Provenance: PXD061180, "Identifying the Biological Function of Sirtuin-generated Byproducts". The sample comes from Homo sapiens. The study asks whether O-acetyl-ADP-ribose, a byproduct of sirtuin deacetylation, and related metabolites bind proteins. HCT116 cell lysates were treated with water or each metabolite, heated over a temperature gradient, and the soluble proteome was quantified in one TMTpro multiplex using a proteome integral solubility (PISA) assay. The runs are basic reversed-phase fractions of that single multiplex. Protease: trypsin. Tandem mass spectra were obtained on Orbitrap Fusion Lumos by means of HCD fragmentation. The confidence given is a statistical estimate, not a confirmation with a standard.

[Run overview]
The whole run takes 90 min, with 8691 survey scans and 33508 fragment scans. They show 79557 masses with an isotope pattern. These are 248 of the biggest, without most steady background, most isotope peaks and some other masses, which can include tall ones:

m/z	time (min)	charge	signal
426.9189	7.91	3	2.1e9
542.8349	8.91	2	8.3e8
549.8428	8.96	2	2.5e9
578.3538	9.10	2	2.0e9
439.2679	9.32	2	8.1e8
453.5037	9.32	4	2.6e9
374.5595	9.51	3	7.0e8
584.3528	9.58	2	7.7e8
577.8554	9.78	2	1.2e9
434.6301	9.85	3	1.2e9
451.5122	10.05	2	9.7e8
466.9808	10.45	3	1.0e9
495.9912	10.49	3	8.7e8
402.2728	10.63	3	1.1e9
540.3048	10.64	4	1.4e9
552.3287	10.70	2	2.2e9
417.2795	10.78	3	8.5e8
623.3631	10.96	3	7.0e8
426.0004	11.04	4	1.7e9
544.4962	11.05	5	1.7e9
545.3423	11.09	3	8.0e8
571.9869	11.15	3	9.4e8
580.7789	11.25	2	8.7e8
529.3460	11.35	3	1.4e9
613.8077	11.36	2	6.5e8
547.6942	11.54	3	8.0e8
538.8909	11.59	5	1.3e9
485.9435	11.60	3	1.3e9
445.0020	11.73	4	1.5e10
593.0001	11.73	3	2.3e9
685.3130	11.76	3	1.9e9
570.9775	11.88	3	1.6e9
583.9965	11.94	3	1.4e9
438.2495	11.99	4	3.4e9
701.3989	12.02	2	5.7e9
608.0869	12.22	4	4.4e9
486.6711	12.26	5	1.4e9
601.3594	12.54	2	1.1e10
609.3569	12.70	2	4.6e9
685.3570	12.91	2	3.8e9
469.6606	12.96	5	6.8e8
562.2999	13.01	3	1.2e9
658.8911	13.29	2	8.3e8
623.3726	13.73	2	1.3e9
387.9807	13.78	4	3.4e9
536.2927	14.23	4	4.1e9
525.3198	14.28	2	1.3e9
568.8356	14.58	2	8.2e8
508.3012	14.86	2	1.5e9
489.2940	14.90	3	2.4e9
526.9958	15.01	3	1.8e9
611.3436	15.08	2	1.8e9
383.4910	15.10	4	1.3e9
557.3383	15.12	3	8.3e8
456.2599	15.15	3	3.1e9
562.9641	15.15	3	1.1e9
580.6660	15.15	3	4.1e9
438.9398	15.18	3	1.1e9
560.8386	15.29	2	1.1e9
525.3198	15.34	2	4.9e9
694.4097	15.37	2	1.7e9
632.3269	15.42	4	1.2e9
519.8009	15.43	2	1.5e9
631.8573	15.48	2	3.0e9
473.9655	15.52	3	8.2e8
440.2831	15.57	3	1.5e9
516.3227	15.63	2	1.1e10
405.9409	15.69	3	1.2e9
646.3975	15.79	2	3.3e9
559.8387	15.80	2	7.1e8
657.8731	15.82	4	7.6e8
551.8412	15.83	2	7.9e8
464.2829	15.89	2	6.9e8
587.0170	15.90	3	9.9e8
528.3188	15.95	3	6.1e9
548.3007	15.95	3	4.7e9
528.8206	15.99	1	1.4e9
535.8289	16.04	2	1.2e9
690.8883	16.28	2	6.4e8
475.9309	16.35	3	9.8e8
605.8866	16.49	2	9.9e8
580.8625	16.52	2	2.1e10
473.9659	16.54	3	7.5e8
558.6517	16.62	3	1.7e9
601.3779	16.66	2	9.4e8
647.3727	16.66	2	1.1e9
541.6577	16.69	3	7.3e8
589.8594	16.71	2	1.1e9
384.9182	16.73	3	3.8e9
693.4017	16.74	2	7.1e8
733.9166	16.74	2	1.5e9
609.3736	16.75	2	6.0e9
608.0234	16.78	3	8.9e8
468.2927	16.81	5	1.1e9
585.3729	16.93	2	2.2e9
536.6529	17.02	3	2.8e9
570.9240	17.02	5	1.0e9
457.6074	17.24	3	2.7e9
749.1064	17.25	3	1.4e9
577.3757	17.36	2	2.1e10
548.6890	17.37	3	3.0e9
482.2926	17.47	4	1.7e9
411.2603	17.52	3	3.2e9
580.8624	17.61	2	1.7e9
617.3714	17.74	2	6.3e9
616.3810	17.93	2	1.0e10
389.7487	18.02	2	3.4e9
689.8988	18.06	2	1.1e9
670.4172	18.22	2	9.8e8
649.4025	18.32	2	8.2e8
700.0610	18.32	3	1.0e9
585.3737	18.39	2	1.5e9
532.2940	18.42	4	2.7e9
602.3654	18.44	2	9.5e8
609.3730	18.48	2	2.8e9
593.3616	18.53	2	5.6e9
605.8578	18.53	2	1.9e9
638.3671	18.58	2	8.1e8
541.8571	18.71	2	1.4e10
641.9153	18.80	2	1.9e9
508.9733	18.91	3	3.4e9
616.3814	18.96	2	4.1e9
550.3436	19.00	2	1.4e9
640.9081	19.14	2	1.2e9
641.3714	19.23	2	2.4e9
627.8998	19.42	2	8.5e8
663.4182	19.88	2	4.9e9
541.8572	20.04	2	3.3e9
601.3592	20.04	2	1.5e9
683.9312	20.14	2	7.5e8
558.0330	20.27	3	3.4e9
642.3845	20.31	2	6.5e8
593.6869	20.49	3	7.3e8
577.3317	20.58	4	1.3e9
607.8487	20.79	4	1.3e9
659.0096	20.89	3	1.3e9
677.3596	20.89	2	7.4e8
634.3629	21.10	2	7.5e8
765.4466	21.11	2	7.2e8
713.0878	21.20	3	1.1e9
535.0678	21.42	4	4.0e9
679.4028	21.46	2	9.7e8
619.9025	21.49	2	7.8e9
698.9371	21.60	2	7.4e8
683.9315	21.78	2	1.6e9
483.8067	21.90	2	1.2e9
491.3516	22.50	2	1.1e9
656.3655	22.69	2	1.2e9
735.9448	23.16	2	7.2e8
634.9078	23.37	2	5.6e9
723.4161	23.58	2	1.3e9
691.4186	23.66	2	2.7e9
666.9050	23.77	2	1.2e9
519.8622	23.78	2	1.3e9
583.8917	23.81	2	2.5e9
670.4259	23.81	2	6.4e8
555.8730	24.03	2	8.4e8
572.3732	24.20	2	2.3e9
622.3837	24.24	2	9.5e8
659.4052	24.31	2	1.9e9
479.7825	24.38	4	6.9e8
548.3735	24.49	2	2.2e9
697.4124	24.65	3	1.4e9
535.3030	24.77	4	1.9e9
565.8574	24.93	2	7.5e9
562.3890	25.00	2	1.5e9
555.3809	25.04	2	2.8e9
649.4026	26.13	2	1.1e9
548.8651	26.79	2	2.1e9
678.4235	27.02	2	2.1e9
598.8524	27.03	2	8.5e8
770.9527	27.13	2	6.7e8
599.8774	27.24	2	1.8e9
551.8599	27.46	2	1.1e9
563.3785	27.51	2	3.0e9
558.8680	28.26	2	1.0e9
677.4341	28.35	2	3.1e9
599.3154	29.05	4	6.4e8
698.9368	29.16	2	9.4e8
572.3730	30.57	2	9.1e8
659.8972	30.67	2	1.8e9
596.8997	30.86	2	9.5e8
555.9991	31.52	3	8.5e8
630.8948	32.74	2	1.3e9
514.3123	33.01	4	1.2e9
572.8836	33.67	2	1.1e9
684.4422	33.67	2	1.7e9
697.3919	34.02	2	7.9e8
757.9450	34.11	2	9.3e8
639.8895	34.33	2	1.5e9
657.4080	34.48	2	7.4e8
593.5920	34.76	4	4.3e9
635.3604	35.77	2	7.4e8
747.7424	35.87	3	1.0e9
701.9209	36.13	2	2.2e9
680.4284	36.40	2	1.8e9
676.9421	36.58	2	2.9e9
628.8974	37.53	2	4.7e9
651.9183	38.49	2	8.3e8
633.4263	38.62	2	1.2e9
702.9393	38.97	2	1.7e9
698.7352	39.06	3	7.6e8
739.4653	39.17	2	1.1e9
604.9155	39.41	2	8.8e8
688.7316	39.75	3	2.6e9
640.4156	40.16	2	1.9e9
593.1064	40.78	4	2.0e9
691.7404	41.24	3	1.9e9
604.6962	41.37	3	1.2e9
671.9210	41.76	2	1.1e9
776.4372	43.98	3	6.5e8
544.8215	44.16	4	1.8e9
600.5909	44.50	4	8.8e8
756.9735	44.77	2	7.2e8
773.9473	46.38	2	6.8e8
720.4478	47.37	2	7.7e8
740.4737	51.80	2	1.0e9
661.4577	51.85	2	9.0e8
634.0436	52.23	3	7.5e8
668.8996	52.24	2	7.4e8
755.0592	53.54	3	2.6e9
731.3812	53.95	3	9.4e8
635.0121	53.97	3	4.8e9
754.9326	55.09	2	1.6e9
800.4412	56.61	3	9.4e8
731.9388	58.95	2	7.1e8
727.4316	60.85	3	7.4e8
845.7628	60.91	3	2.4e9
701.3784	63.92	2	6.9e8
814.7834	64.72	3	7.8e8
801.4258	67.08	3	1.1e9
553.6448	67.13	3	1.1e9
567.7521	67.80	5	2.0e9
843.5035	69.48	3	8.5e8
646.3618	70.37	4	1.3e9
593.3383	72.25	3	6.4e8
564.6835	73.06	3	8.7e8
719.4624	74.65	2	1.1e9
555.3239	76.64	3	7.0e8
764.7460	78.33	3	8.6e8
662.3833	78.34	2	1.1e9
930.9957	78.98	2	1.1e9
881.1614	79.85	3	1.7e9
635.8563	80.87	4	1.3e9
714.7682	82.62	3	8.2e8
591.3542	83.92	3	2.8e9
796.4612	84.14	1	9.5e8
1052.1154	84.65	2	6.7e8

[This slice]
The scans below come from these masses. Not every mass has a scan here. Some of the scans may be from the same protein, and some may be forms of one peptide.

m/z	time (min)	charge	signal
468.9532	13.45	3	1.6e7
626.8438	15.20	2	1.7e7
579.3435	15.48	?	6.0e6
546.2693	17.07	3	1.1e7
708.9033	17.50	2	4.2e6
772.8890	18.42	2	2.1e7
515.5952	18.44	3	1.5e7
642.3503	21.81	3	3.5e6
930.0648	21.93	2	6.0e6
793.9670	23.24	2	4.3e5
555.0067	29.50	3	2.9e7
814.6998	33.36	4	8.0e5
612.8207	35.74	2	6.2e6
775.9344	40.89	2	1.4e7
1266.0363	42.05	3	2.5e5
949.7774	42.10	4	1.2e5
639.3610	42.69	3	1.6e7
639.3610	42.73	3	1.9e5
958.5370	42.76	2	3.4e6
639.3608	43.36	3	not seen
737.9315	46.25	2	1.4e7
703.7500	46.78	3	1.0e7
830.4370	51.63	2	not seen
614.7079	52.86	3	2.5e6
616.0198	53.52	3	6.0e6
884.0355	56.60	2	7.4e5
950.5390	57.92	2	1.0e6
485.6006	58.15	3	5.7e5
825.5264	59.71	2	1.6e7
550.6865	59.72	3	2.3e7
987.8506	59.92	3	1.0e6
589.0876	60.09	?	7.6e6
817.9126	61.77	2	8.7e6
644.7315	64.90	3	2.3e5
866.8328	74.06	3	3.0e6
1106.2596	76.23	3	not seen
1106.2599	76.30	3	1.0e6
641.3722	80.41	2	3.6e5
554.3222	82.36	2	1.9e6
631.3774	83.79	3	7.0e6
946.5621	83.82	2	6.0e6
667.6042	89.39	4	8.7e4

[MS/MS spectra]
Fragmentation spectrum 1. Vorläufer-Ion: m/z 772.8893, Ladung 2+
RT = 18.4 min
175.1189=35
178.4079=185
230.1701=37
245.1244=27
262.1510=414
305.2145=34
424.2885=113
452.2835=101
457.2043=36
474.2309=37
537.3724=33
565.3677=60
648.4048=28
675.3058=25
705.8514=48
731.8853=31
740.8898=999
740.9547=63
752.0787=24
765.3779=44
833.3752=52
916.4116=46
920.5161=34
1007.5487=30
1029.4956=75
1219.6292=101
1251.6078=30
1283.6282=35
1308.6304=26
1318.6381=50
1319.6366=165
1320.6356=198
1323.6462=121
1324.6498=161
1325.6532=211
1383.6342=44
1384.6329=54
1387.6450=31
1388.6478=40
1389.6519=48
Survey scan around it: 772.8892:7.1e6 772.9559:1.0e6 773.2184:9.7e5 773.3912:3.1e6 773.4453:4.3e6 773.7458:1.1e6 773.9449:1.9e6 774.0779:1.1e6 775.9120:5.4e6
Matches:
#1 [TMTpro]-FLM[Oxidation]GTNSPDSR, 99%
Protein: Inactive C-alpha-formylglycine-generating enzyme 2 (SUMF2, Q8NBJ7)
Ions assigned:
740.8898,parent-CH4SO(2+)
262.1510,y2
424.2885,a1
1219.6292,b9-CH4SO
452.2835,b1
1029.4956,y10-CH4SO
565.3677,b2
833.3752,y8
916.4116,y9-CH4SO
474.2309,y4
457.2043,y4-NH3
175.1189,y1
1283.6282,b9
305.2145,whole tag
920.5161,b6-CH4SO
537.3724,a2
1007.5487,b7-CH4SO
648.4048,b3-CH4SO
245.1244,y2-NH3
675.3058,y6

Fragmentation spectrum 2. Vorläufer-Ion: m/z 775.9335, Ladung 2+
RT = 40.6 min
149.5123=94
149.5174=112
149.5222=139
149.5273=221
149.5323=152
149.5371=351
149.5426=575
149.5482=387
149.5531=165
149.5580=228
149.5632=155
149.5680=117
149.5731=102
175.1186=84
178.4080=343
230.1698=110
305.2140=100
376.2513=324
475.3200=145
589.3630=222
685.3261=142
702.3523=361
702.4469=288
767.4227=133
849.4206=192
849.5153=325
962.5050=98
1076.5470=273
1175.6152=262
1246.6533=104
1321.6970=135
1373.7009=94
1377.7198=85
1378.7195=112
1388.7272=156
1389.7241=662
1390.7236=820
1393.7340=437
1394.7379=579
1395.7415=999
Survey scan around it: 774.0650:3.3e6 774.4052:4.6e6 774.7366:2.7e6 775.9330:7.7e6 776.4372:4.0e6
Matches:
#1 [TMTpro]-AVNLFPAGTNSR, 99%
Protein: DnaJ homolog subfamily C member 2 (DNAJC2, Q99543)
Ions assigned:
702.3523,y7
849.5153,b5
376.2513,b1
702.4469,b4
1076.5470,y10
1175.6152,y11
589.3630,b3
849.4206,y8
475.3200,b2
685.3261,y7-NH3
767.4227,parent-NH3(2+)
305.2140,whole tag
962.5050,y9
175.1186,y1

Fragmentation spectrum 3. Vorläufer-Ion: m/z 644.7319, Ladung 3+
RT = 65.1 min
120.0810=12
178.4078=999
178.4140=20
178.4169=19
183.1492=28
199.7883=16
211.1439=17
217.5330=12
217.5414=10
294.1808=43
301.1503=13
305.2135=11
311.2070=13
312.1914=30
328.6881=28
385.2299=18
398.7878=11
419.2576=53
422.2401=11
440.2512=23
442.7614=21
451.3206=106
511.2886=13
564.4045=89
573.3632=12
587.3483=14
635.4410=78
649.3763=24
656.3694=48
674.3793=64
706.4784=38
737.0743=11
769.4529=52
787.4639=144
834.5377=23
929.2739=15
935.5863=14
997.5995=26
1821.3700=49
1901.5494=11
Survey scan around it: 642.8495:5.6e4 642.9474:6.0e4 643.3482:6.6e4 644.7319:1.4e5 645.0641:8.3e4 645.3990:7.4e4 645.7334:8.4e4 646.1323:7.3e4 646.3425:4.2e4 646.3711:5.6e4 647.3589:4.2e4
Matches:
#1 [TMTpro]-NPASLPLTQAALK[TMTpro], 99%
Protein: Treacle protein (TCOF1, Q13428)
Ions assigned:
787.4639,b5
451.3206,y1
564.4045,y2
635.4410,y3
674.3793,b4
419.2576,b1
769.4529,b5-H2O
656.3694,b4-H2O
294.1808,internal PLT-H2O
706.4784,y4
312.1914,internal PLT
997.5995,b7
440.2512,internal PLTQ
834.5377,y5
935.5863,y6
587.3483,b3
511.2886,internal PLTQA
301.1503,internal TQA
573.3632,y8(2+)
305.2135,whole tag

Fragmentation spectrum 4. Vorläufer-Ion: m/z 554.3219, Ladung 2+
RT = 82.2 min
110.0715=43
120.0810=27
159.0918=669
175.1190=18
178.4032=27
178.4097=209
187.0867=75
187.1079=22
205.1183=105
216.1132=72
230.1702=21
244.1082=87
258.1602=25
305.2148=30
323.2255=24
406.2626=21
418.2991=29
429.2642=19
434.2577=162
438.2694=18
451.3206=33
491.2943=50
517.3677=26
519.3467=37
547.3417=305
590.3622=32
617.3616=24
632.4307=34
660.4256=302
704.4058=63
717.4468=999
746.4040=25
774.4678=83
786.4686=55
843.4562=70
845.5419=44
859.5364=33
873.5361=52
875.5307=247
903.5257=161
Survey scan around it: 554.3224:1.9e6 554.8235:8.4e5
Matches: no reliable match

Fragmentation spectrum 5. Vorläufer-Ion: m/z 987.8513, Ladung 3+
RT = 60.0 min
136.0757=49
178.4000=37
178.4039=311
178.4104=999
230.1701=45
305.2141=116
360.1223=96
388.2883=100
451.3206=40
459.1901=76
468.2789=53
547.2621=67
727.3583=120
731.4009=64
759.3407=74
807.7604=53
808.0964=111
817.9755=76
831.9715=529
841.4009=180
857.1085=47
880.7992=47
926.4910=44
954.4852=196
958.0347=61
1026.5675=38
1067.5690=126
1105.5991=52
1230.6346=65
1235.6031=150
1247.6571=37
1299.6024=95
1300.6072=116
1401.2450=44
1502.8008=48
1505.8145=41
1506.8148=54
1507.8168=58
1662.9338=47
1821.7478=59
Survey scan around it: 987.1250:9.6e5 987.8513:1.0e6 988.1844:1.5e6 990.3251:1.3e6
Matches:
#1 [TMTpro]-YSGDNIIYK[TMTpro]PPGHSAPDM[Oxidation]VYL, 70%
#2 [TMTpro]-YSGDNIIYK[TMTpro]PP[Oxidation]GHSAPDMVYL, 15%
#3 anything else, 15%
Protein: Endoplasmic reticulum resident protein 44 (ERP44, Q9BS26)
Ions assigned (best match):
831.9715,b9(2+)
954.4852,b6
841.4009,b5
1235.6031,y12-CH4SO
1067.5690,b7
727.3583,b4
1300.6072,y12 iso1
305.2141,whole tag
360.1223,internal PDM[Oxidation]
1299.6024,y12
459.1901,internal PDM[Oxidation]V
547.2621,internal PPGHSA
1230.6346,b8
468.2789,b1
136.0757,imm(Y)
1662.9338,b9
926.4910,a6

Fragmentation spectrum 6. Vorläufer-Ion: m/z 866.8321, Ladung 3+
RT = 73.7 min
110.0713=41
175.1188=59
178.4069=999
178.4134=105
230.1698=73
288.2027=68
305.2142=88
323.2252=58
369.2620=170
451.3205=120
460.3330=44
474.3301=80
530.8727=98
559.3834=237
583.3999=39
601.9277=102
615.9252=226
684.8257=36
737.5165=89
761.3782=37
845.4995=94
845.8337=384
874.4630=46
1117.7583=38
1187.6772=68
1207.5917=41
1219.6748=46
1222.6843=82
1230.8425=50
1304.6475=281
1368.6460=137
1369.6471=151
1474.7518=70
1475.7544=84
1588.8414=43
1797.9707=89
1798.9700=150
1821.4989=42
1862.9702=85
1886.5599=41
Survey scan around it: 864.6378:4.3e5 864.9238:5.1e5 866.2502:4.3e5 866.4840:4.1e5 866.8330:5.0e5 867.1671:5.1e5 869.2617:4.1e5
Matches:
#1 [TMTpro]-K[TMTpro]PLLGLPSYM[Oxidation]LQSEELR, 99%
Protein: Dynamin-binding protein (DNMBP, Q6XZF7)
Ions assigned:
1304.6475,y11-CH4SO
559.3834,b5(2+)
615.9252,b6(2+)
369.2620,b1(2+)
1369.6471,y11 iso1
1798.9700,y16-CH4SO iso1
1368.6460,y11
530.8727,b4(2+)
845.4995,parent-CH4SO(3+)
1797.9707,y16-CH4SO
737.5165,b1
305.2142,whole tag
1475.7544,y13-CH4SO iso1
474.3301,b3(2+)
1474.7518,y13-CH4SO
288.2027,y2
175.1188,y1
1230.8425,b6
874.4630,y7
1207.5917,y10-CH4SO
1117.7583,b5
761.3782,y6
684.8257,y11(2+)

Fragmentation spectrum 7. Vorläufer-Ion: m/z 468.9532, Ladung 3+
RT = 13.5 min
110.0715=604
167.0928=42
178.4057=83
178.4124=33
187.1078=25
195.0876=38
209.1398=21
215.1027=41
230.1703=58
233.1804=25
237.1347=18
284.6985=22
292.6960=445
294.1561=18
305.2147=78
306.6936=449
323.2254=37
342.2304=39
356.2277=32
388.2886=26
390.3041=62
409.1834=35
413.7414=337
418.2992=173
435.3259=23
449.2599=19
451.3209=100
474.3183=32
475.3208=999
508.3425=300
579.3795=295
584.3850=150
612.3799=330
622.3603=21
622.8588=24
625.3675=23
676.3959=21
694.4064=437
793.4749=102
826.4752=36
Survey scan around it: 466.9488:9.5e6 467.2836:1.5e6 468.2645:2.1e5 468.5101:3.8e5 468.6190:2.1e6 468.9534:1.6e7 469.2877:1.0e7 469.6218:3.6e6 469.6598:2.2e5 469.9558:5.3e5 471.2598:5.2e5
Matches:
#1 [TMTpro]-IHGVNEK[TMTpro], 60%
#2 [TMTpro]-IGHVNEK[TMTpro], 20%
#3 anything else, 20%
Protein: N-fatty-acyl-amino acid synthase/hydrolase PM20D1 (PM20D1, Q6GTS8), if the peptide is right
Ions assigned (best match):
110.0715,imm(H)
306.6936,b3(2+)
694.4064,y3
612.3799,b3
418.2992,b1
584.3850,a3
793.4749,y4
451.3209,y1
305.2147,whole tag
390.3041,a1
167.0928,internal HG-CO
195.0876,internal HG
356.2277,b4(2+)
676.3959,y3-H2O
294.1561,internal HGV

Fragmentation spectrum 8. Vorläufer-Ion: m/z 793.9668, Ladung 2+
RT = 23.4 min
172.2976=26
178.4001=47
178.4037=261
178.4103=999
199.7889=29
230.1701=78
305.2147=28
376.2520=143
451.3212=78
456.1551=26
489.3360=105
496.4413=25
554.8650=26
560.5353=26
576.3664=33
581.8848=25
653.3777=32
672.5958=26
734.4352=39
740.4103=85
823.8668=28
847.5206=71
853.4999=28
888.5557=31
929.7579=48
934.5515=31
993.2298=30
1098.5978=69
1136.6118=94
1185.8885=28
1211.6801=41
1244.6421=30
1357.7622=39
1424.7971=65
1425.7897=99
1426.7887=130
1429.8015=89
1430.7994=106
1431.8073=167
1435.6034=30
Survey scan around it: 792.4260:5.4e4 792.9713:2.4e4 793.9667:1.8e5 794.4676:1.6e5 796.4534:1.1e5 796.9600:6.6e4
Matches: not identified

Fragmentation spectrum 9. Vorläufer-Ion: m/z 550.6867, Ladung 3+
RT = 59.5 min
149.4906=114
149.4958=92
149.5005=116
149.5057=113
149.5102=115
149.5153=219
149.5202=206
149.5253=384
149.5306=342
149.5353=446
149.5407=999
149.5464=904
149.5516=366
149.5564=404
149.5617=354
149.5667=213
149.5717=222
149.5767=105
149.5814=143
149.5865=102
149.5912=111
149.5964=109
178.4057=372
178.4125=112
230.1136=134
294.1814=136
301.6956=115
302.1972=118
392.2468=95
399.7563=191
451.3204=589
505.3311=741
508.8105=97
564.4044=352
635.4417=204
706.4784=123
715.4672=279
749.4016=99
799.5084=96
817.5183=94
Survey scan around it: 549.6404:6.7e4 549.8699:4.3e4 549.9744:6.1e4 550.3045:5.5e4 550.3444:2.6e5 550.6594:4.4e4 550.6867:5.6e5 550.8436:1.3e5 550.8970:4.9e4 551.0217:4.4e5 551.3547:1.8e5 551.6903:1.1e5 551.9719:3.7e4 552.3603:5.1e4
Against scan 3, the neutral mass is about 282.14 Da lighter. The peaks in common include scan 3's y1, y2, y3 and y4. Shifted by that mass: that scan's b4 to 392.2468 (b1 here), b5 to 505.3311 (b2 here), b7 to 715.4672 (b4 here).
Matches:
#1 [TMTpro]-SLPLTQAALK[TMTpro], 99%
Protein: Treacle protein (TCOF1, Q13428)
Ions assigned:
505.3311,b2
451.3204,y1
564.4044,y2
715.4672,b4
635.4417,y3
706.4784,y4
392.2468,b1
817.5183,y5-NH3

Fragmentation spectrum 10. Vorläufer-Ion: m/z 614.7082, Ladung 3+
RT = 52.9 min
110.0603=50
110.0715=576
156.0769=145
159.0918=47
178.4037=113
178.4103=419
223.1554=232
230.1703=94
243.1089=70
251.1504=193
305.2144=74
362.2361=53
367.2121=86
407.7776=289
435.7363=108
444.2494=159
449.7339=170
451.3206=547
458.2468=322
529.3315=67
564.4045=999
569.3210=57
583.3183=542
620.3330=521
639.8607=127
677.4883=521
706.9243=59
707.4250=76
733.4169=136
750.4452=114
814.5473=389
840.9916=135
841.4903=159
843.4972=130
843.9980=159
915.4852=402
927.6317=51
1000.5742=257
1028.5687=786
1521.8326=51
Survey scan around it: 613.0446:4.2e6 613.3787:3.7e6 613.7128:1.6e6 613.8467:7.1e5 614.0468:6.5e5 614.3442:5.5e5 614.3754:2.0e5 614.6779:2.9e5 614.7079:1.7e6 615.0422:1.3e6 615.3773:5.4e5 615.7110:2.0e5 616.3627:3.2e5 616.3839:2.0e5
Matches:
#1 [TMTpro]-GSGNLE[Dehydrated]AIHIIK[TMTpro], 90%
Protein: T-complex protein 1 subunit beta (CCT2, P78371)
Ions assigned:
564.4045,y2
1028.5687,b8
110.0715,imm(H)
451.3206,y1
583.3183,b9(2+)
677.4883,y3
620.3330,b4
915.4852,b7
814.5473,y4
407.7776,y4(2+)
1000.5742,a8
223.1554,internal IH-CO
251.1504,internal IH
733.4169,b5
639.8607,b10(2+)
305.2144,whole tag
362.2361,b1
927.6317,y5

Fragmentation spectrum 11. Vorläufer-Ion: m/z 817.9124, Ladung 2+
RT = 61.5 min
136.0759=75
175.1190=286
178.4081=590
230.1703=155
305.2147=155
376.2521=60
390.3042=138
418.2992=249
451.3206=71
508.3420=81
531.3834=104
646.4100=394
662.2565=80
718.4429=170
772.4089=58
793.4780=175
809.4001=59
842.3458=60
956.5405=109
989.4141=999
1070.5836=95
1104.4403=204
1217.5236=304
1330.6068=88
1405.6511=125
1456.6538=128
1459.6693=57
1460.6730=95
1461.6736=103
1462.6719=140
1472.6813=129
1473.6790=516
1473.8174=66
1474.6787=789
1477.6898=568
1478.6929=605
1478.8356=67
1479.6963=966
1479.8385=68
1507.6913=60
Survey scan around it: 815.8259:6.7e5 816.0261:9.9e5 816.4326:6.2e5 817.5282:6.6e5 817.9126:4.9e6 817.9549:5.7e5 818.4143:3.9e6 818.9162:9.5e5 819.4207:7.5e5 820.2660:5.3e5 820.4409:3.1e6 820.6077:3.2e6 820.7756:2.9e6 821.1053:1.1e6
Matches:
#1 [TMTpro]-LLDFYNC[Carbamidomethyl]TER, 99%
Protein: Dynamin-binding protein (DNMBP, Q6XZF7)
Ions assigned:
989.4141,y7
646.4100,b3
1217.5236,y9
175.1190,y1
418.2992,b1
1104.4403,y8
793.4780,b4
305.2147,whole tag
390.3042,a1
956.5405,b5
531.3834,b2
1070.5836,b6
662.2565,y5-NH3
136.0759,imm(Y)
842.3458,y6
809.4001,parent-NH3(2+)

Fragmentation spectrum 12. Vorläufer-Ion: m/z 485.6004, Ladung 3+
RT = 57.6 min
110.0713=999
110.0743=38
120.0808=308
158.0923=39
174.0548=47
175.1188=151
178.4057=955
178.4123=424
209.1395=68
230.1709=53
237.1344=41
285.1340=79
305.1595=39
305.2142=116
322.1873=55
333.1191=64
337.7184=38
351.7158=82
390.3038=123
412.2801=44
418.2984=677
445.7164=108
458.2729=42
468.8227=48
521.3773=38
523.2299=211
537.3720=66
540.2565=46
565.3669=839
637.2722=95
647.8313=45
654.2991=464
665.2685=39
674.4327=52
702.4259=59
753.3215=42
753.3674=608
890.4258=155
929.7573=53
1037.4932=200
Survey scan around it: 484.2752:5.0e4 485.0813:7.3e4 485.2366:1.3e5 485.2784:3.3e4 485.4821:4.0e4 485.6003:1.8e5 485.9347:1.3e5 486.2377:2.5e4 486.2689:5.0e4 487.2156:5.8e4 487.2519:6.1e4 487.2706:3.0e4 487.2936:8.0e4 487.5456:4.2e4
Matches:
#1 [TMTpro]-IFHVNW[Dioxidation]FR, 90%
Protein: Phosphoenolpyruvate carboxykinase, cytosolic [GTP] (PCK1, P35558) (or a close relative)
Ions assigned:
110.0713,imm(H)
565.3669,b2
418.2984,b1
753.3674,y5
654.2991,y4
120.0808,imm(F)
523.2299,y3-NH3
1037.4932,y7
890.4258,y6
175.1188,y1
390.3038,a1
305.2142,whole tag
445.7164,y6(2+)
637.2722,y4-NH3
351.7158,b3(2+)
285.1340,internal FH
209.1395,internal HV-CO
537.3720,a2
333.1191,internal NW[Dioxidation]
702.4259,b3
322.1873,y2
674.4327,a3
540.2565,y3
458.2729,b5(2+)
237.1344,internal HV
158.0923,y1-NH3
305.1595,y2-NH3

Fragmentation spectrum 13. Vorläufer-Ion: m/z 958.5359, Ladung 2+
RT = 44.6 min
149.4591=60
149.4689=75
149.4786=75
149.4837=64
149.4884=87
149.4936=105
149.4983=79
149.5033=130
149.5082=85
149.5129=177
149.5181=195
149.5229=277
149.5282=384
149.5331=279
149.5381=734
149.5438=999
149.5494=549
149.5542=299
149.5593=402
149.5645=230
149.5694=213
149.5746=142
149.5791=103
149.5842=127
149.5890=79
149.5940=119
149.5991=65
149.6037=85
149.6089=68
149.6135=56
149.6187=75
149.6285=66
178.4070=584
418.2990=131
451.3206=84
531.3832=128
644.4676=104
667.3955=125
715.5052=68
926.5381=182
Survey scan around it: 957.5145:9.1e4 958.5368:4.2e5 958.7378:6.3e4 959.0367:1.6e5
Matches:
#1 [TMTpro]-ILIANTGM[Oxidation]DTDK[TMTpro], 90%
Protein: T-complex protein 1 subunit beta (CCT2, P78371)
Ions assigned:
926.5381,parent-CH4SO(2+)
418.2990,b1
531.3832,b2
667.3955,y3
644.4676,b3
451.3206,y1
715.5052,b4

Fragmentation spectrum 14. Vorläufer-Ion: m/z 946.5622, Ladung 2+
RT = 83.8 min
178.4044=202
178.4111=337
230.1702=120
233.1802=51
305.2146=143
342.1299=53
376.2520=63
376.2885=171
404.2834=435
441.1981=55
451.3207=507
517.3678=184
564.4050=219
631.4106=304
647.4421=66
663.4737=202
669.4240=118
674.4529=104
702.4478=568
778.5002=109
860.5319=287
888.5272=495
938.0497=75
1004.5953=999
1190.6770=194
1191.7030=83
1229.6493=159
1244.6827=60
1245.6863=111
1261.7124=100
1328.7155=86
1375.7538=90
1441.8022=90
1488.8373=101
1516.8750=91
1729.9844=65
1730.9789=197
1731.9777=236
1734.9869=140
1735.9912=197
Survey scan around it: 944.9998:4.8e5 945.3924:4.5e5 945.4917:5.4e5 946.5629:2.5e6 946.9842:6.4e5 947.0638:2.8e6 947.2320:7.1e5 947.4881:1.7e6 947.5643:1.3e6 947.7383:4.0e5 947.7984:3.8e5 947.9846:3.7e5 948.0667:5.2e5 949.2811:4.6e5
Matches:
#1 [TMTpro]-VLNAWPEDVIK[TMTpro], 99%
Protein: NADP-dependent malic enzyme (ME1, P48163)
Ions assigned:
1004.5953,y6
702.4478,b4
451.3207,y1
888.5272,b5
404.2834,b1
631.4106,b3
860.5319,a5
564.4050,y2
663.4737,y3
1190.6770,y7
517.3678,b2
376.2885,a1
1229.6493,b8
305.2146,whole tag
778.5002,y4
674.4529,a4
1488.8373,y10
1261.7124,y8
1441.8022,b10
1375.7538,y9
1328.7155,b9
938.0497,parent-NH3(2+)
1244.6827,y8-NH3
441.1981,internal PEDV
342.1299,internal PED

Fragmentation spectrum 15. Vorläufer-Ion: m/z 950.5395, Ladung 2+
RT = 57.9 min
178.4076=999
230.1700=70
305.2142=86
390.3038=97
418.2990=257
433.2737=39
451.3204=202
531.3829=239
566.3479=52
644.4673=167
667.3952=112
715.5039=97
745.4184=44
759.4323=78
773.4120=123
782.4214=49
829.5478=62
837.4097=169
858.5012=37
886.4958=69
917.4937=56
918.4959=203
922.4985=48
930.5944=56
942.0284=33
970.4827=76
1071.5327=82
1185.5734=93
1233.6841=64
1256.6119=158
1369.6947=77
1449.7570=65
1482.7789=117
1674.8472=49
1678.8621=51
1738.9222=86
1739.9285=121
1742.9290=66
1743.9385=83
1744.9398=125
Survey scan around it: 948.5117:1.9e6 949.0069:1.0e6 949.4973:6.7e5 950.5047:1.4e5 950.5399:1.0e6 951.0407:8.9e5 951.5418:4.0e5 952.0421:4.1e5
Compared with scan 13, this peptide measures about 15.99 Da lighter. Recurring here: that scan's b1, b2, b3, b4, y1 and y3.
Matches:
#1 [TMTpro]-ILIANTGMDTDK[TMTpro], 99%
Protein: T-complex protein 1 subunit beta (CCT2, P78371)
Ions assigned:
418.2990,b1
531.3829,b2
451.3204,y1
644.4673,b3
1256.6119,y9
1482.7789,y11
667.3952,y3
715.5039,b4
390.3038,a1
1185.5734,y8
305.2142,whole tag
1071.5327,y7
1369.6947,y10
970.4827,y6
1449.7570,b11
1233.6841,b9
829.5478,b5
930.5944,b6
566.3479,y2
782.4214,y4
942.0284,parent-NH3(2+)

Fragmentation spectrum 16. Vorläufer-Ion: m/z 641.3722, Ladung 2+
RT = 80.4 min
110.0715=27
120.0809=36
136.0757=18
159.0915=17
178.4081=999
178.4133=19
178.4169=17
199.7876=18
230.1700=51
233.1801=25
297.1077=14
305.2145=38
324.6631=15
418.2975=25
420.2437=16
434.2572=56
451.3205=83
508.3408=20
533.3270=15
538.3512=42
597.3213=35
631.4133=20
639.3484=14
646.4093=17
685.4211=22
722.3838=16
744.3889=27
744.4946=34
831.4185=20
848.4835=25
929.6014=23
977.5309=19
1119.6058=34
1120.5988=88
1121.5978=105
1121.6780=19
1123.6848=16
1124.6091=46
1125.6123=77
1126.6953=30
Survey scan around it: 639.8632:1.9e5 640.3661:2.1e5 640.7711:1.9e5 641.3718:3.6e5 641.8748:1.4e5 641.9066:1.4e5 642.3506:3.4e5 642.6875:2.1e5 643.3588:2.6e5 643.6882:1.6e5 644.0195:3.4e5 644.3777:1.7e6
Matches: unassigned

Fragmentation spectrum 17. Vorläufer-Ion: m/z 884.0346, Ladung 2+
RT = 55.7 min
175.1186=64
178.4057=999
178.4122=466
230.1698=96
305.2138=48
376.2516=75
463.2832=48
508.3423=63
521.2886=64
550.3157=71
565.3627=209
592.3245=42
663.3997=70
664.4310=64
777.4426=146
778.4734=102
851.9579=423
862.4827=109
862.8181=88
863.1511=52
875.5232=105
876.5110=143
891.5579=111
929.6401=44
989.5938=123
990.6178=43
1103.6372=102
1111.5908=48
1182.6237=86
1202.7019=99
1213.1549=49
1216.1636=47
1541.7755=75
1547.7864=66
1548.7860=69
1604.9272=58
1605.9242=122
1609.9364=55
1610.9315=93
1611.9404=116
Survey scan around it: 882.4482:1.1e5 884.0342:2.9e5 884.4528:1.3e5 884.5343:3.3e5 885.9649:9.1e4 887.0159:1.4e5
Matches:
#1 [TMTpro]-ASSLNVLNVGGK[TMTpro], 99%
Protein: Isoform J of Kinesin light chain 1 (KLC1, Q07866-4) (or a close relative)
Ions assigned:
565.3627,y3
777.4426,b5
876.5110,b6
989.5938,b7
891.5579,y6
875.5232,parent-NH3(2+)
778.4734,y5
1103.6372,b8
1202.7019,b9
376.2516,b1
550.3157,b3
663.3997,b4
664.4310,y4
508.3423,y2
463.2832,b2
305.2138,whole tag
990.6178,y7

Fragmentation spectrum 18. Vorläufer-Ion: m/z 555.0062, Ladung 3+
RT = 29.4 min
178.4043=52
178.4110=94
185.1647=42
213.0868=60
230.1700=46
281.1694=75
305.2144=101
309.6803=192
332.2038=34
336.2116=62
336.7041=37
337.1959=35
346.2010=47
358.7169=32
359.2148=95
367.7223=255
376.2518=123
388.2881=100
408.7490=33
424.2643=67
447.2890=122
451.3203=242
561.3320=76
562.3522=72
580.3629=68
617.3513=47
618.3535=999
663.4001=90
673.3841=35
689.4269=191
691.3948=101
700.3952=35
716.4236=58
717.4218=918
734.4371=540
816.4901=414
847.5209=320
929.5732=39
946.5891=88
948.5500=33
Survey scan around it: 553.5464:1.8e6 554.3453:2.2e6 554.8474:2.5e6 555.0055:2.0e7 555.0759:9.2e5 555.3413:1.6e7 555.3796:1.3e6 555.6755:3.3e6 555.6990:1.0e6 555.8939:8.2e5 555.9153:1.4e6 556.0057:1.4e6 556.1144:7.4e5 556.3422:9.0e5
Matches:
#1 [TMTpro]-AVSTAIVHEK[TMTpro], 75%
#2 anything else, 25%
Ions assigned:
717.4218,y3
734.4371,b5
816.4901,y4
847.5209,b6
451.3203,y1
376.2518,b1
305.2144,whole tag
359.2148,y3(2+)
663.4001,b4
946.5891,b7
562.3522,b3
580.3629,y2
716.4236,b5-H2O
929.5732,y5
700.3952,y3-NH3
408.7490,y4(2+)

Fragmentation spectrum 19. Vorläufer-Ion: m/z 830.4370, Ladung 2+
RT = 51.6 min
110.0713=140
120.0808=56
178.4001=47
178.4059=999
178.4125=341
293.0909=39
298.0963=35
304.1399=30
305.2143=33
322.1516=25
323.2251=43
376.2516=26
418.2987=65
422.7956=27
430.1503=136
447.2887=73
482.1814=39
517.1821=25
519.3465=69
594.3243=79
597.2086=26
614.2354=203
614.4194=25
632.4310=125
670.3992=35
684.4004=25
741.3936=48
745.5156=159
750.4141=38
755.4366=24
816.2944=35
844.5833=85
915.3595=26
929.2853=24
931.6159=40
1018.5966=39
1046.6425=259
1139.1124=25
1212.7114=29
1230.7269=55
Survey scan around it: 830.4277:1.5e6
Matches:
#1 [TMTpro]-LTIIVSDPSHC[Carbamidomethyl]N, 99%
Protein: Isoform 2 of Ribonuclease P protein subunit p30 (RPP30, P78346-2) (or a close relative)
Ions assigned:
1046.6425,b7
614.2354,y5
745.5156,b4
110.0713,imm(H)
430.1503,y3
632.4310,b3
844.5833,b5
519.3465,b2
418.2987,b1
1230.7269,b9
931.6159,b6
293.0909,y2
482.1814,internal PSHC[Carbamidomethyl]
298.0963,internal HC[Carbamidomethyl]
816.2944,y7
305.2143,whole tag
304.1399,internal PSH-H2O
1212.7114,b9-H2O
915.3595,y8
597.2086,y5-NH3
517.1821,y4
684.4004,b10(2+)
322.1516,internal PSH
614.4194,b3-H2O

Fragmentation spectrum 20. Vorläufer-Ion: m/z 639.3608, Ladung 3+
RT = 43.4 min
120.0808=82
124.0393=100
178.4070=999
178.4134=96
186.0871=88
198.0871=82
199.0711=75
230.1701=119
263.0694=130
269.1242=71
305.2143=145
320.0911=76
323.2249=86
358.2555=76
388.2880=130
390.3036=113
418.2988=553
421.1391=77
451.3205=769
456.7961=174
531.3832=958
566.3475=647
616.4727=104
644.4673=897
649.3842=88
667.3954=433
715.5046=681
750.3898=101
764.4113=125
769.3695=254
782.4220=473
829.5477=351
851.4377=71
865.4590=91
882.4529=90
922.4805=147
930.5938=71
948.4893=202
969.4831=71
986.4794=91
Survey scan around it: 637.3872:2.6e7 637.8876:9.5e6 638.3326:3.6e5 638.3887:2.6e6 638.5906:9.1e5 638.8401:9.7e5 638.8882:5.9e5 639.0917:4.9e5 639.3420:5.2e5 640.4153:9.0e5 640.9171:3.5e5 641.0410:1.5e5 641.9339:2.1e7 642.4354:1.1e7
The same neutral mass as scan 13, at another charge. Shared peaks include scan 13's b1, b2, b3, b4, y1 and y3.
Matches:
#1 [TMTpro]-ILIANTGM[Oxidation]DTDK[TMTpro], 99%
Protein: T-complex protein 1 subunit beta (CCT2, P78371)
Ions assigned:
531.3832,b2
644.4673,b3
451.3205,y1
715.5046,b4
566.3475,y2
418.2988,b1
782.4220,y4
667.3954,y3
829.5477,b5
922.4805,y6-CH4SO
305.2143,whole tag
263.0694,internal M[Oxidation]D
764.4113,y4-H2O
390.3036,a1
616.4727,a3
865.4590,y5-CH4SO
986.4794,y6
186.0871,internal AN
649.3842,y3-H2O
421.1391,internal TGM[Oxidation]D
320.0911,internal GM[Oxidation]D
930.5938,b6

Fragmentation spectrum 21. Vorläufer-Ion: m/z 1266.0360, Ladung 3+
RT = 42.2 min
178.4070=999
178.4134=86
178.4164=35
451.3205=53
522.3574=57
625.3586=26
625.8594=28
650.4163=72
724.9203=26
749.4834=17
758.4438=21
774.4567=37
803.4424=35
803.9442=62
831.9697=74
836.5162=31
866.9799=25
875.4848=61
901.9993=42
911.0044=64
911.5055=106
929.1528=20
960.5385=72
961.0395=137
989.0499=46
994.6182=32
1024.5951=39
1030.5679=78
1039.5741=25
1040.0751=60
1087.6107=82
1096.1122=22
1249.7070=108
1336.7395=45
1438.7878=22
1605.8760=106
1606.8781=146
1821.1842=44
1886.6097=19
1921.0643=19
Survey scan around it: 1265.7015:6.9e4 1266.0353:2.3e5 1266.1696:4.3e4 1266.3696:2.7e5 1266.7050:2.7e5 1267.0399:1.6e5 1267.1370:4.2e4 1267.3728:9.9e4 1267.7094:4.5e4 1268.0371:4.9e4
Matches:
#1 [TMTpro]-K[TMTpro]QEGPATQVDSAVGTLPATSPQSTSVQAK[TMTpro], 99%
Protein: a variant or close relative of Treacle protein (TCOF1, Q13428)
Ions assigned:
1606.8781,y13 iso1
961.0395,b13(2+) iso1
1249.7070,y9
911.5055,b12(2+) iso1
1605.8760,y13
1087.6107,b16-NH3(2+)
1030.5679,b15-H2O(2+)
831.9697,b10(2+)
650.4163,y3
960.5385,b13(2+)
911.0044,b12(2+)
803.9442,y13(2+) iso1
875.4848,b11(2+)
1040.0751,b15(2+) iso1
522.3574,y2
451.3205,y1
989.0499,b14(2+)
1336.7395,y10
901.9993,b12-H2O(2+)
1024.5951,y7
774.4567,b9(2+)
803.4424,y13(2+)
994.6182,b3
836.5162,y5
625.8594,y9(2+) iso1
625.3586,y9(2+)
724.9203,b8(2+)
866.9799,b11-NH3(2+)
1039.5741,b15(2+)
1096.1122,b16(2+)
749.4834,y4

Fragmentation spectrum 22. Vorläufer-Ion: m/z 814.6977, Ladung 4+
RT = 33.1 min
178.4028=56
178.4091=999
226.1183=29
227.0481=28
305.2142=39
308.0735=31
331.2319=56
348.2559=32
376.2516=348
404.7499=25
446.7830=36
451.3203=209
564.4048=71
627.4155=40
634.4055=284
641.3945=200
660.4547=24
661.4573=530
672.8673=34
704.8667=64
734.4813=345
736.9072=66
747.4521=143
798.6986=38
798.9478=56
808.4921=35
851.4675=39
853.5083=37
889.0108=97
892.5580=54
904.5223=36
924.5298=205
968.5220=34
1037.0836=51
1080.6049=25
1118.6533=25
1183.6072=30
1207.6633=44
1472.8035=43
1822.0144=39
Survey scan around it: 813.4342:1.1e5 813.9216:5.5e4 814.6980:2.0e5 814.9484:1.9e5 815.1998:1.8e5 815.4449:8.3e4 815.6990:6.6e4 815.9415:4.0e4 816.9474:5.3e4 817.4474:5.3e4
Matches:
#1 [TMTpro]-APPAPPK[TMTpro]PEPGEAPGASQC[Carbamidomethyl]M[Oxidation]PLK[TMTpro], 99%
Protein: ETS domain-containing transcription factor ERF (ERF, P50548)
Ions assigned:
661.4573,y3
376.2516,b1
634.4055,b7(2+)
451.3203,y1
924.5298,b13(2+)
641.3945,b4
747.4521,b9(2+)
889.0108,b12(2+)
564.4048,y2
704.8667,y10(2+)
331.2319,y3(2+)
798.9478,parent-CH4SO(4+) iso1
892.5580,internal PPAPPK[TMTpro]
1037.0836,b16(2+)
627.4155,internal PPK[TMTpro]
305.2142,whole tag
798.6986,parent-CH4SO(4+)
853.5083,internal PPK[TMTpro]PE
904.5223,y5-CH4SO
808.4921,y4
968.5220,y5
672.8673,y10-CH4SO(2+)
348.2559,a1
308.0735,internal C[Carbamidomethyl]M[Oxidation]
1183.6072,y7
226.1183,internal APG
404.7499,y4(2+)
1080.6049,b17(2+)

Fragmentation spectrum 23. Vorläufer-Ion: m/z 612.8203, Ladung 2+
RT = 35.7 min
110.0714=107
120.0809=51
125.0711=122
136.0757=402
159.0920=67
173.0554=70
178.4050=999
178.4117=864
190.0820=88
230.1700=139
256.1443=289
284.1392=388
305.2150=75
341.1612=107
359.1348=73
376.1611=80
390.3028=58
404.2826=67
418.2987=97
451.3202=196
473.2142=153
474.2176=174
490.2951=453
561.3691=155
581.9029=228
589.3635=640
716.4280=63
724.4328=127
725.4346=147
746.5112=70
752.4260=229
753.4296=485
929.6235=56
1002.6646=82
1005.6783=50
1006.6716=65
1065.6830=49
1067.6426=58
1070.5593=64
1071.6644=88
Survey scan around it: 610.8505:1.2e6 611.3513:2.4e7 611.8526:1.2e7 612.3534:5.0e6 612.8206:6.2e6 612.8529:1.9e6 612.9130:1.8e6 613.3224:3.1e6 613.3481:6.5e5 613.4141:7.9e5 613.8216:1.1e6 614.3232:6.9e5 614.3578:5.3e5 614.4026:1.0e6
Matches:
#1 [TMTpro]-GQVYPWGN, 98%
Protein: Inactive C-alpha-formylglycine-generating enzyme 2 (SUMF2, Q8NBJ7)
Ions assigned:
589.3635,b3
490.2951,b2
136.0757,imm(Y)
752.4260,b4
561.3691,a3
473.2142,y4
724.4328,a4
341.1612,internal PWG
190.0820,y2
376.1611,y3
305.2150,whole tag
359.1348,y3-NH3
173.0554,y2-NH3
159.0920,imm(W)

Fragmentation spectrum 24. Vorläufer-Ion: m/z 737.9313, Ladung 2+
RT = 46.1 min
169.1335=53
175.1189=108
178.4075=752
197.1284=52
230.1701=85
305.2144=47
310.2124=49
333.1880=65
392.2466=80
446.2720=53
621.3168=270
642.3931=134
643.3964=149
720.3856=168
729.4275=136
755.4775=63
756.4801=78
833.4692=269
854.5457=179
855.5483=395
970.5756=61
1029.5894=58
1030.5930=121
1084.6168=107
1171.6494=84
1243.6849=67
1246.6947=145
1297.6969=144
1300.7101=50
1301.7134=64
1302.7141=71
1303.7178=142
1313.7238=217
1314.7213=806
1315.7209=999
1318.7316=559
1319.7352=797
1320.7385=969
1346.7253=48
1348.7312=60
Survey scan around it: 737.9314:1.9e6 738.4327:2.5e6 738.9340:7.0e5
Matches:
#1 [TMTpro]-SNDVLPVITGR, 99%
Protein: Inositol polyphosphate 4-phosphatase type II (INPP4B, O15327)
Ions assigned:
621.3168,b3
833.4692,b5
854.5457,y8
720.3856,b4
642.3931,y6
175.1189,y1
392.2466,b1
333.1880,y3
755.4775,y7
1029.5894,b7
446.2720,y4
305.2144,whole tag

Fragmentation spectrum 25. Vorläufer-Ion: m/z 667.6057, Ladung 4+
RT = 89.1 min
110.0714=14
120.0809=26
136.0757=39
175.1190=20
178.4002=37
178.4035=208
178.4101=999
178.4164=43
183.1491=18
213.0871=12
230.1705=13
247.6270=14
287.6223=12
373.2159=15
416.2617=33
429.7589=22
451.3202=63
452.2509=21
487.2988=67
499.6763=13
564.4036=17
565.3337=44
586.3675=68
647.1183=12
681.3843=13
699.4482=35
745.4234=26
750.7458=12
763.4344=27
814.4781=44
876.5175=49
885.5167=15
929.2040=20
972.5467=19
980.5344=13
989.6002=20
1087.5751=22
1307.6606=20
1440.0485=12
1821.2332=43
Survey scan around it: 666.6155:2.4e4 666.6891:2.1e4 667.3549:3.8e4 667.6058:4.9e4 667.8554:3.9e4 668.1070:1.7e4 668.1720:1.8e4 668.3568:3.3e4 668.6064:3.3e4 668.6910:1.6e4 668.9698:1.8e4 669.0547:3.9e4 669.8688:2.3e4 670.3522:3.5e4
Matches:
#1 [TMTpro]-M[Oxidation]LPTIIADNAGYDSADLVAQLR, 99%
Protein: T-complex protein 1 subunit beta (CCT2, P78371)
Ions assigned:
586.3675,y5
487.2988,y4
876.5175,b5
565.3337,b2
814.4781,y7
136.0757,imm(Y)
699.4482,y6
416.2617,y3
763.4344,b4
745.4234,b4-H2O
1087.5751,y10
452.2509,b1
175.1190,y1
1307.6606,y12
989.6002,b6
972.5467,y9
885.5167,y8

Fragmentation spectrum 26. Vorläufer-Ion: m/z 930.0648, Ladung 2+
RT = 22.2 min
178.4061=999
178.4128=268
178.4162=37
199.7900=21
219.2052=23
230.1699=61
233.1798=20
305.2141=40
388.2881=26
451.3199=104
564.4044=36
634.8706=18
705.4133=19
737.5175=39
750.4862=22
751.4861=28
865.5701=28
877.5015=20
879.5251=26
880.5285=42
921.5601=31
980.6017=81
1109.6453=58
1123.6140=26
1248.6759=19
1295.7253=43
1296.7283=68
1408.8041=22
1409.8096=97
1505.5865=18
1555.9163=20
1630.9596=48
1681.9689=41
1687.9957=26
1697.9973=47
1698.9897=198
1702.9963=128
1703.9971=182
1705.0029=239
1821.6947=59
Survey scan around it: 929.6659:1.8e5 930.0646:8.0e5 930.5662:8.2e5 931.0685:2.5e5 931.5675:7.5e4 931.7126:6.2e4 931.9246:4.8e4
Matches:
#1 [TMTpro]-K[TMTpro]QDEWIK[TMTpro], 90%
Protein: Ubiquitin carboxyl-terminal hydrolase 14 (USP14, P54578)
Ions assigned:
451.3199,y1
980.6017,b3
1296.7283,b5 iso1
1109.6453,b4
1295.7253,b5
305.2141,whole tag
737.5175,b1
564.4044,y2
865.5701,b2
879.5251,y4
1408.8041,b6
750.4862,y3

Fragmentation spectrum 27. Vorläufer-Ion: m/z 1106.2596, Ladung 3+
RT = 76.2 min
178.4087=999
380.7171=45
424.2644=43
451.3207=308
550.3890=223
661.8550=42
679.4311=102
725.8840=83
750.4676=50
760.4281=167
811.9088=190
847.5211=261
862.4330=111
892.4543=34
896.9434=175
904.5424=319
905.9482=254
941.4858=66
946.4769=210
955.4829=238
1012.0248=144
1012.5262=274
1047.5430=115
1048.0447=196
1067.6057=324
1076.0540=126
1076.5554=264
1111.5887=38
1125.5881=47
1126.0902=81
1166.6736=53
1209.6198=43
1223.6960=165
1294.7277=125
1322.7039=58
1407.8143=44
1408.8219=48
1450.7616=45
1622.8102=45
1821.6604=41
Matches:
#1 [TMTpro]-SRPDGSASFLQGDTSVLAGVYGPAEVK[TMTpro], 99%
Protein: Exosome complex component RRP46 (EXOSC5, Q9NQT4)
Ions assigned:
1067.6057,y7
904.5424,y6
451.3207,y1
1012.5262,b17(2+) iso1
1076.5554,b19(2+) iso1
847.5211,y5
905.9482,b15(2+)
955.4829,b16(2+)
550.3890,y2
946.4769,b16-H2O(2+)
1048.0447,b18(2+) iso1
811.9088,b13(2+)
896.9434,b15-H2O(2+)
760.4281,b4
1223.6960,y9
1012.0248,b17(2+)
1076.0540,b19(2+)
1294.7277,y10
1047.5430,b18(2+)
862.4330,b14(2+)
679.4311,y3
725.8840,b11(2+)
1126.0902,b20(2+) iso1
1322.7039,b10
1166.6736,y8
750.4676,y4
1408.8219,y11 iso1
1125.5881,b20(2+)
1450.7616,b11
380.7171,b4(2+)
1622.8102,b13
1407.8143,y11
1209.6198,b9
424.2644,y5(2+)
661.8550,b10(2+)

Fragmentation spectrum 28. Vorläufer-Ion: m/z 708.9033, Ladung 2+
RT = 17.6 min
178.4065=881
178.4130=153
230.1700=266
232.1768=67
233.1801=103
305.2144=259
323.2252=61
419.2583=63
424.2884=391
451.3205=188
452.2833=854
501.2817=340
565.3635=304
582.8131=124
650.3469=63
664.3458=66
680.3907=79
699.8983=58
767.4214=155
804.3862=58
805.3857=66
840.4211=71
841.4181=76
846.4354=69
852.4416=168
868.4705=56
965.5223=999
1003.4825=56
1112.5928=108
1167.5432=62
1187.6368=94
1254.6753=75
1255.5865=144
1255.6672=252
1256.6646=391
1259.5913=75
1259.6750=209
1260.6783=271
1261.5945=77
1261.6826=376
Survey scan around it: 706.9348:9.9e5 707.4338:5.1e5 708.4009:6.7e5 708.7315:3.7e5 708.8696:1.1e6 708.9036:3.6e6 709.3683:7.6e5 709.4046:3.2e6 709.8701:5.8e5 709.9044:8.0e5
Matches:
#1 [TMTpro]-FPTSDNK[TMTpro], 99%
Protein: Inositol polyphosphate 4-phosphatase type II (INPP4B, O15327)
Ions assigned:
965.5223,y6
452.2833,b1
424.2884,a1
565.3635,y2
305.2144,whole tag
451.3205,y1
852.4416,b5
767.4214,y4
680.3907,y3
699.8983,parent-H2O(2+)
868.4705,y5

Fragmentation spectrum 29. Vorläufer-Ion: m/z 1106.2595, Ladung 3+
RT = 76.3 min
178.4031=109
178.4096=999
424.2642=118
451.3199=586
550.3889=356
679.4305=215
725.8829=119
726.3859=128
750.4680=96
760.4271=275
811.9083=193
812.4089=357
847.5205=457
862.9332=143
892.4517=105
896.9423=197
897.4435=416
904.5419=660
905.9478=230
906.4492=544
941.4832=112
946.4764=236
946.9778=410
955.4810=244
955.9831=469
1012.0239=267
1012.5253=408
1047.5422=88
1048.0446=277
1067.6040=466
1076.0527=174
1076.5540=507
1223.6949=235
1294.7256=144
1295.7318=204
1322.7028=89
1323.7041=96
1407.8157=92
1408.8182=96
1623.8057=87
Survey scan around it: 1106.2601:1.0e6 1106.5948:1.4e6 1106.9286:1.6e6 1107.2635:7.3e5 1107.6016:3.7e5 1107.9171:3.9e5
The same precursor as scan 27 and at about the same time. The peaks in common include scan 27's y4, y5, y5(2+), y6, y7, y9, y10 and y11.
Matches:
#1 [TMTpro]-SRPDGSASFLQGDTSVLAGVYGPAEVK[TMTpro], 99%
Protein: Exosome complex component RRP46 (EXOSC5, Q9NQT4)
Ions assigned:
904.5419,y6
451.3199,y1
955.9831,b16(2+) iso1
1067.6040,y7
847.5205,y5
897.4435,b15-H2O(2+) iso1
946.9778,b16-H2O(2+) iso1
1012.5253,b17(2+) iso1
812.4089,b13(2+) iso1
550.3889,y2
760.4271,b4
1012.0239,b17(2+)
955.4810,b16(2+)
946.4764,b16-H2O(2+)
1223.6949,y9
905.9478,b15(2+)
679.4305,y3
1295.7318,y10 iso1
896.9423,b15-H2O(2+)
811.9083,b13(2+)
1076.0527,b19(2+)
1294.7256,y10
726.3859,b11(2+) iso1
725.8829,b11(2+)
424.2642,y5(2+)
750.4680,y4
1323.7041,b10 iso1
1408.8182,y11 iso1
1407.8157,y11
1322.7028,b10
1047.5422,b18(2+)

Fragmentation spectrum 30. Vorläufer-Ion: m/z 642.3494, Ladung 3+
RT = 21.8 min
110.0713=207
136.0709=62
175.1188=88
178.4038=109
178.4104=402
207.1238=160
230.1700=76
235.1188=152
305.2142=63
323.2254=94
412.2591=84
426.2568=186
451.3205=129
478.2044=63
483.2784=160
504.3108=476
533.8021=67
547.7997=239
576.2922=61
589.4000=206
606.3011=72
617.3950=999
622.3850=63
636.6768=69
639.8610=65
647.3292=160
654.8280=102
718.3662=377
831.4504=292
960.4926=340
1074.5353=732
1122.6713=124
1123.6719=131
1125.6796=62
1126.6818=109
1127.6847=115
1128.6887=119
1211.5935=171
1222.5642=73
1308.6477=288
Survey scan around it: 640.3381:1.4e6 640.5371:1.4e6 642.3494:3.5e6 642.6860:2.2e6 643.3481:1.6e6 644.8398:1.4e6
Matches:
#1 [TMTpro]-AAGLPHNEIAAQIC[Carbamidomethyl]R, 99%
Protein: V-type proton ATPase subunit B, brain isoform (ATP6V1B2, P21281) (or a close relative)
Ions assigned:
617.3950,b4
1074.5353,y9
504.3108,b3
718.3662,y6
960.4926,y8
831.4504,y7
1308.6477,y11
547.7997,b8(2+)
110.0713,imm(H)
589.4000,a4
426.2568,b6(2+)
1211.5935,y10
483.2784,b7(2+)
647.3292,y5
207.1238,internal PH-CO
235.1188,internal PH
654.8280,y11(2+)
175.1188,y1
606.3011,y10(2+)
636.6768,parent-NH3(3+)
639.8610,b10(2+)
305.2142,whole tag
478.2044,internal PHNE
576.2922,y4

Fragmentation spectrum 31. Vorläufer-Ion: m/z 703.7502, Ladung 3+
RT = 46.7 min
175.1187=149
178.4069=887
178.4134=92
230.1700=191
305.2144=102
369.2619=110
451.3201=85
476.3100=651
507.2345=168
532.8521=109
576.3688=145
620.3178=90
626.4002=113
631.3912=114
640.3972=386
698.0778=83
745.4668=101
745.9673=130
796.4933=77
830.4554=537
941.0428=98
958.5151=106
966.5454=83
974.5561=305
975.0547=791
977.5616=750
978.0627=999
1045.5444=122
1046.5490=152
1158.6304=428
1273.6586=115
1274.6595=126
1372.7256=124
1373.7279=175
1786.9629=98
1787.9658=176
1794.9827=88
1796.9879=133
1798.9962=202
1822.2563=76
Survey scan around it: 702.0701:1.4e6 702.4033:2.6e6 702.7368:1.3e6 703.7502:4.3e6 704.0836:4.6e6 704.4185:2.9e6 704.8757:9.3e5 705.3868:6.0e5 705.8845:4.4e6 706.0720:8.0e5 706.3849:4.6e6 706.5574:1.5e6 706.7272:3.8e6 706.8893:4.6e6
Matches:
#1 [TMTpro]-K[TMTpro]VDLSQPLIATC[Carbamidomethyl]R, 99%
Protein: Thiosulfate sulfurtransferase (TST, Q16762)
Ions assigned:
476.3100,b3(2+)
830.4554,y7
1158.6304,y10
640.3972,b6(2+)
1373.7279,y12 iso1
507.2345,y4
1046.5490,y9 iso1
175.1187,y1
576.3688,b5(2+)
745.9673,b8(2+) iso1
1274.6595,y11 iso1
1372.7256,y12
1045.5444,y9
1273.6586,y11
631.3912,b6-H2O(2+)
369.2619,b1(2+)
532.8521,b4(2+)
958.5151,y8
305.2144,whole tag
745.4668,b8(2+)
620.3178,y5
698.0778,parent-NH3(3+)

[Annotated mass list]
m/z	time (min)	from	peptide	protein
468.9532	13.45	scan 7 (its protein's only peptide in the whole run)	[TMTpro]-IHGVNEK[TMTpro] (uncertain)	PM20D1, if the peptide is right (rests on one peptide)
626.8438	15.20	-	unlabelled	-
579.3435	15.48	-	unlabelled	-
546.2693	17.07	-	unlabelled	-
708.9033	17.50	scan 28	[TMTpro]-FPTSDNK[TMTpro]	INPP4B
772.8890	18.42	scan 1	[TMTpro]-FLM[Oxidation]GTNSPDSR	SUMF2
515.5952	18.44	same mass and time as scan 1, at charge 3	[TMTpro]-FLM[Oxidation]GTNSPDSR	SUMF2
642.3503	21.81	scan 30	[TMTpro]-AAGLPHNEIAAQIC[Carbamidomethyl]R	ATP6V1B2 (or a close relative)
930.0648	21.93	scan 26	[TMTpro]-K[TMTpro]QDEWIK[TMTpro]	USP14
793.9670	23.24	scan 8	unlabelled	-
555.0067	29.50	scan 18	[TMTpro]-AVSTAIVHEK[TMTpro] (uncertain)	-
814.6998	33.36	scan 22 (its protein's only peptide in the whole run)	[TMTpro]-APPAPPK[TMTpro]PEPGEAPGASQC[Carbamidomethyl]M[Oxidation]PLK[TMTpro]	ERF (rests on one peptide)
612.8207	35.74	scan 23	[TMTpro]-GQVYPWGN	SUMF2
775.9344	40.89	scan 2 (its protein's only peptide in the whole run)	[TMTpro]-AVNLFPAGTNSR	DNAJC2 (rests on one peptide)
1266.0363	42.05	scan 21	[TMTpro]-K[TMTpro]QEGPATQVDSAVGTLPATSPQSTSVQAK[TMTpro]	a variant or close relative of TCOF1
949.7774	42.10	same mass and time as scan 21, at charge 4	[TMTpro]-K[TMTpro]QEGPATQVDSAVGTLPATSPQSTSVQAK[TMTpro]	a variant or close relative of TCOF1
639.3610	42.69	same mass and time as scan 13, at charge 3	[TMTpro]-ILIANTGM[Oxidation]DTDK[TMTpro]	CCT2
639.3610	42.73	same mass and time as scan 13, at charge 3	[TMTpro]-ILIANTGM[Oxidation]DTDK[TMTpro]	CCT2
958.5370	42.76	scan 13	[TMTpro]-ILIANTGM[Oxidation]DTDK[TMTpro]	CCT2
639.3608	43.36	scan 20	[TMTpro]-ILIANTGM[Oxidation]DTDK[TMTpro]	CCT2
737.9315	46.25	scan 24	[TMTpro]-SNDVLPVITGR	INPP4B
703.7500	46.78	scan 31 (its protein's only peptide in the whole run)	[TMTpro]-K[TMTpro]VDLSQPLIATC[Carbamidomethyl]R	TST (rests on one peptide)
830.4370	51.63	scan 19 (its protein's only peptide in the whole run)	[TMTpro]-LTIIVSDPSHC[Carbamidomethyl]N	RPP30 (or a close relative) (rests on one peptide)
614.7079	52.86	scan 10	[TMTpro]-GSGNLE[Dehydrated]AIHIIK[TMTpro]	CCT2
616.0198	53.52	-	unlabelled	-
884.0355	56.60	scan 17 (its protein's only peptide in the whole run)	[TMTpro]-ASSLNVLNVGGK[TMTpro]	KLC1 (or a close relative) (rests on one peptide)
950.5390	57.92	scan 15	[TMTpro]-ILIANTGMDTDK[TMTpro]	CCT2
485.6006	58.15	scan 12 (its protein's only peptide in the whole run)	[TMTpro]-IFHVNW[Dioxidation]FR	PCK1 (or a close relative) (rests on one peptide)
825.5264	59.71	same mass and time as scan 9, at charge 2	[TMTpro]-SLPLTQAALK[TMTpro]	TCOF1
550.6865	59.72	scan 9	[TMTpro]-SLPLTQAALK[TMTpro]	TCOF1
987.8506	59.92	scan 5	[TMTpro]-YSGDNIIYK[TMTpro]PPGHSAPDM[Oxidation]VYL (site uncertain)	ERP44
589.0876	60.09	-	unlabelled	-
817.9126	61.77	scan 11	[TMTpro]-LLDFYNC[Carbamidomethyl]TER	DNMBP
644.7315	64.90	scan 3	[TMTpro]-NPASLPLTQAALK[TMTpro]	TCOF1
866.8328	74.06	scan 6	[TMTpro]-K[TMTpro]PLLGLPSYM[Oxidation]LQSEELR	DNMBP
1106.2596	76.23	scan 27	[TMTpro]-SRPDGSASFLQGDTSVLAGVYGPAEVK[TMTpro]	EXOSC5
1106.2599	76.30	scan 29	[TMTpro]-SRPDGSASFLQGDTSVLAGVYGPAEVK[TMTpro]	EXOSC5
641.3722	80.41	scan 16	unlabelled	-
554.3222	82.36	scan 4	unlabelled	-
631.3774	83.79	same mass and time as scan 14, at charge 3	[TMTpro]-VLNAWPEDVIK[TMTpro]	ME1
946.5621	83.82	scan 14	[TMTpro]-VLNAWPEDVIK[TMTpro]	ME1
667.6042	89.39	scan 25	[TMTpro]-M[Oxidation]LPTIIADNAGYDSADLVAQLR	CCT2

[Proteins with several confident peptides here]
- Scans 1 and 23: 2 peptides of Inactive C-alpha-formylglycine-generating enzyme 2 (SUMF2, Q8NBJ7). These scans cover residues 38-48 and 179-186 of its 301 residues.
- Scans 3, 9 and 21: 3 peptides of Treacle protein (TCOF1, Q13428) or of its close relatives.
- Scans 6 and 11: 2 peptides of Dynamin-binding protein (DNMBP, Q6XZF7). These scans cover residues 1128-1137 and 1261-1277 of its 1577 residues.
- Scans 10, 13, 15, 20 and 25: 3 peptides of T-complex protein 1 subunit beta (CCT2, P78371). These scans cover residues 192-203, 237-248 and 445-466 of its 535 residues.
- Scans 24 and 28: 2 peptides of Inositol polyphosphate 4-phosphatase type II (INPP4B, O15327). These scans cover residues 241-247 and 701-711 of its 924 residues.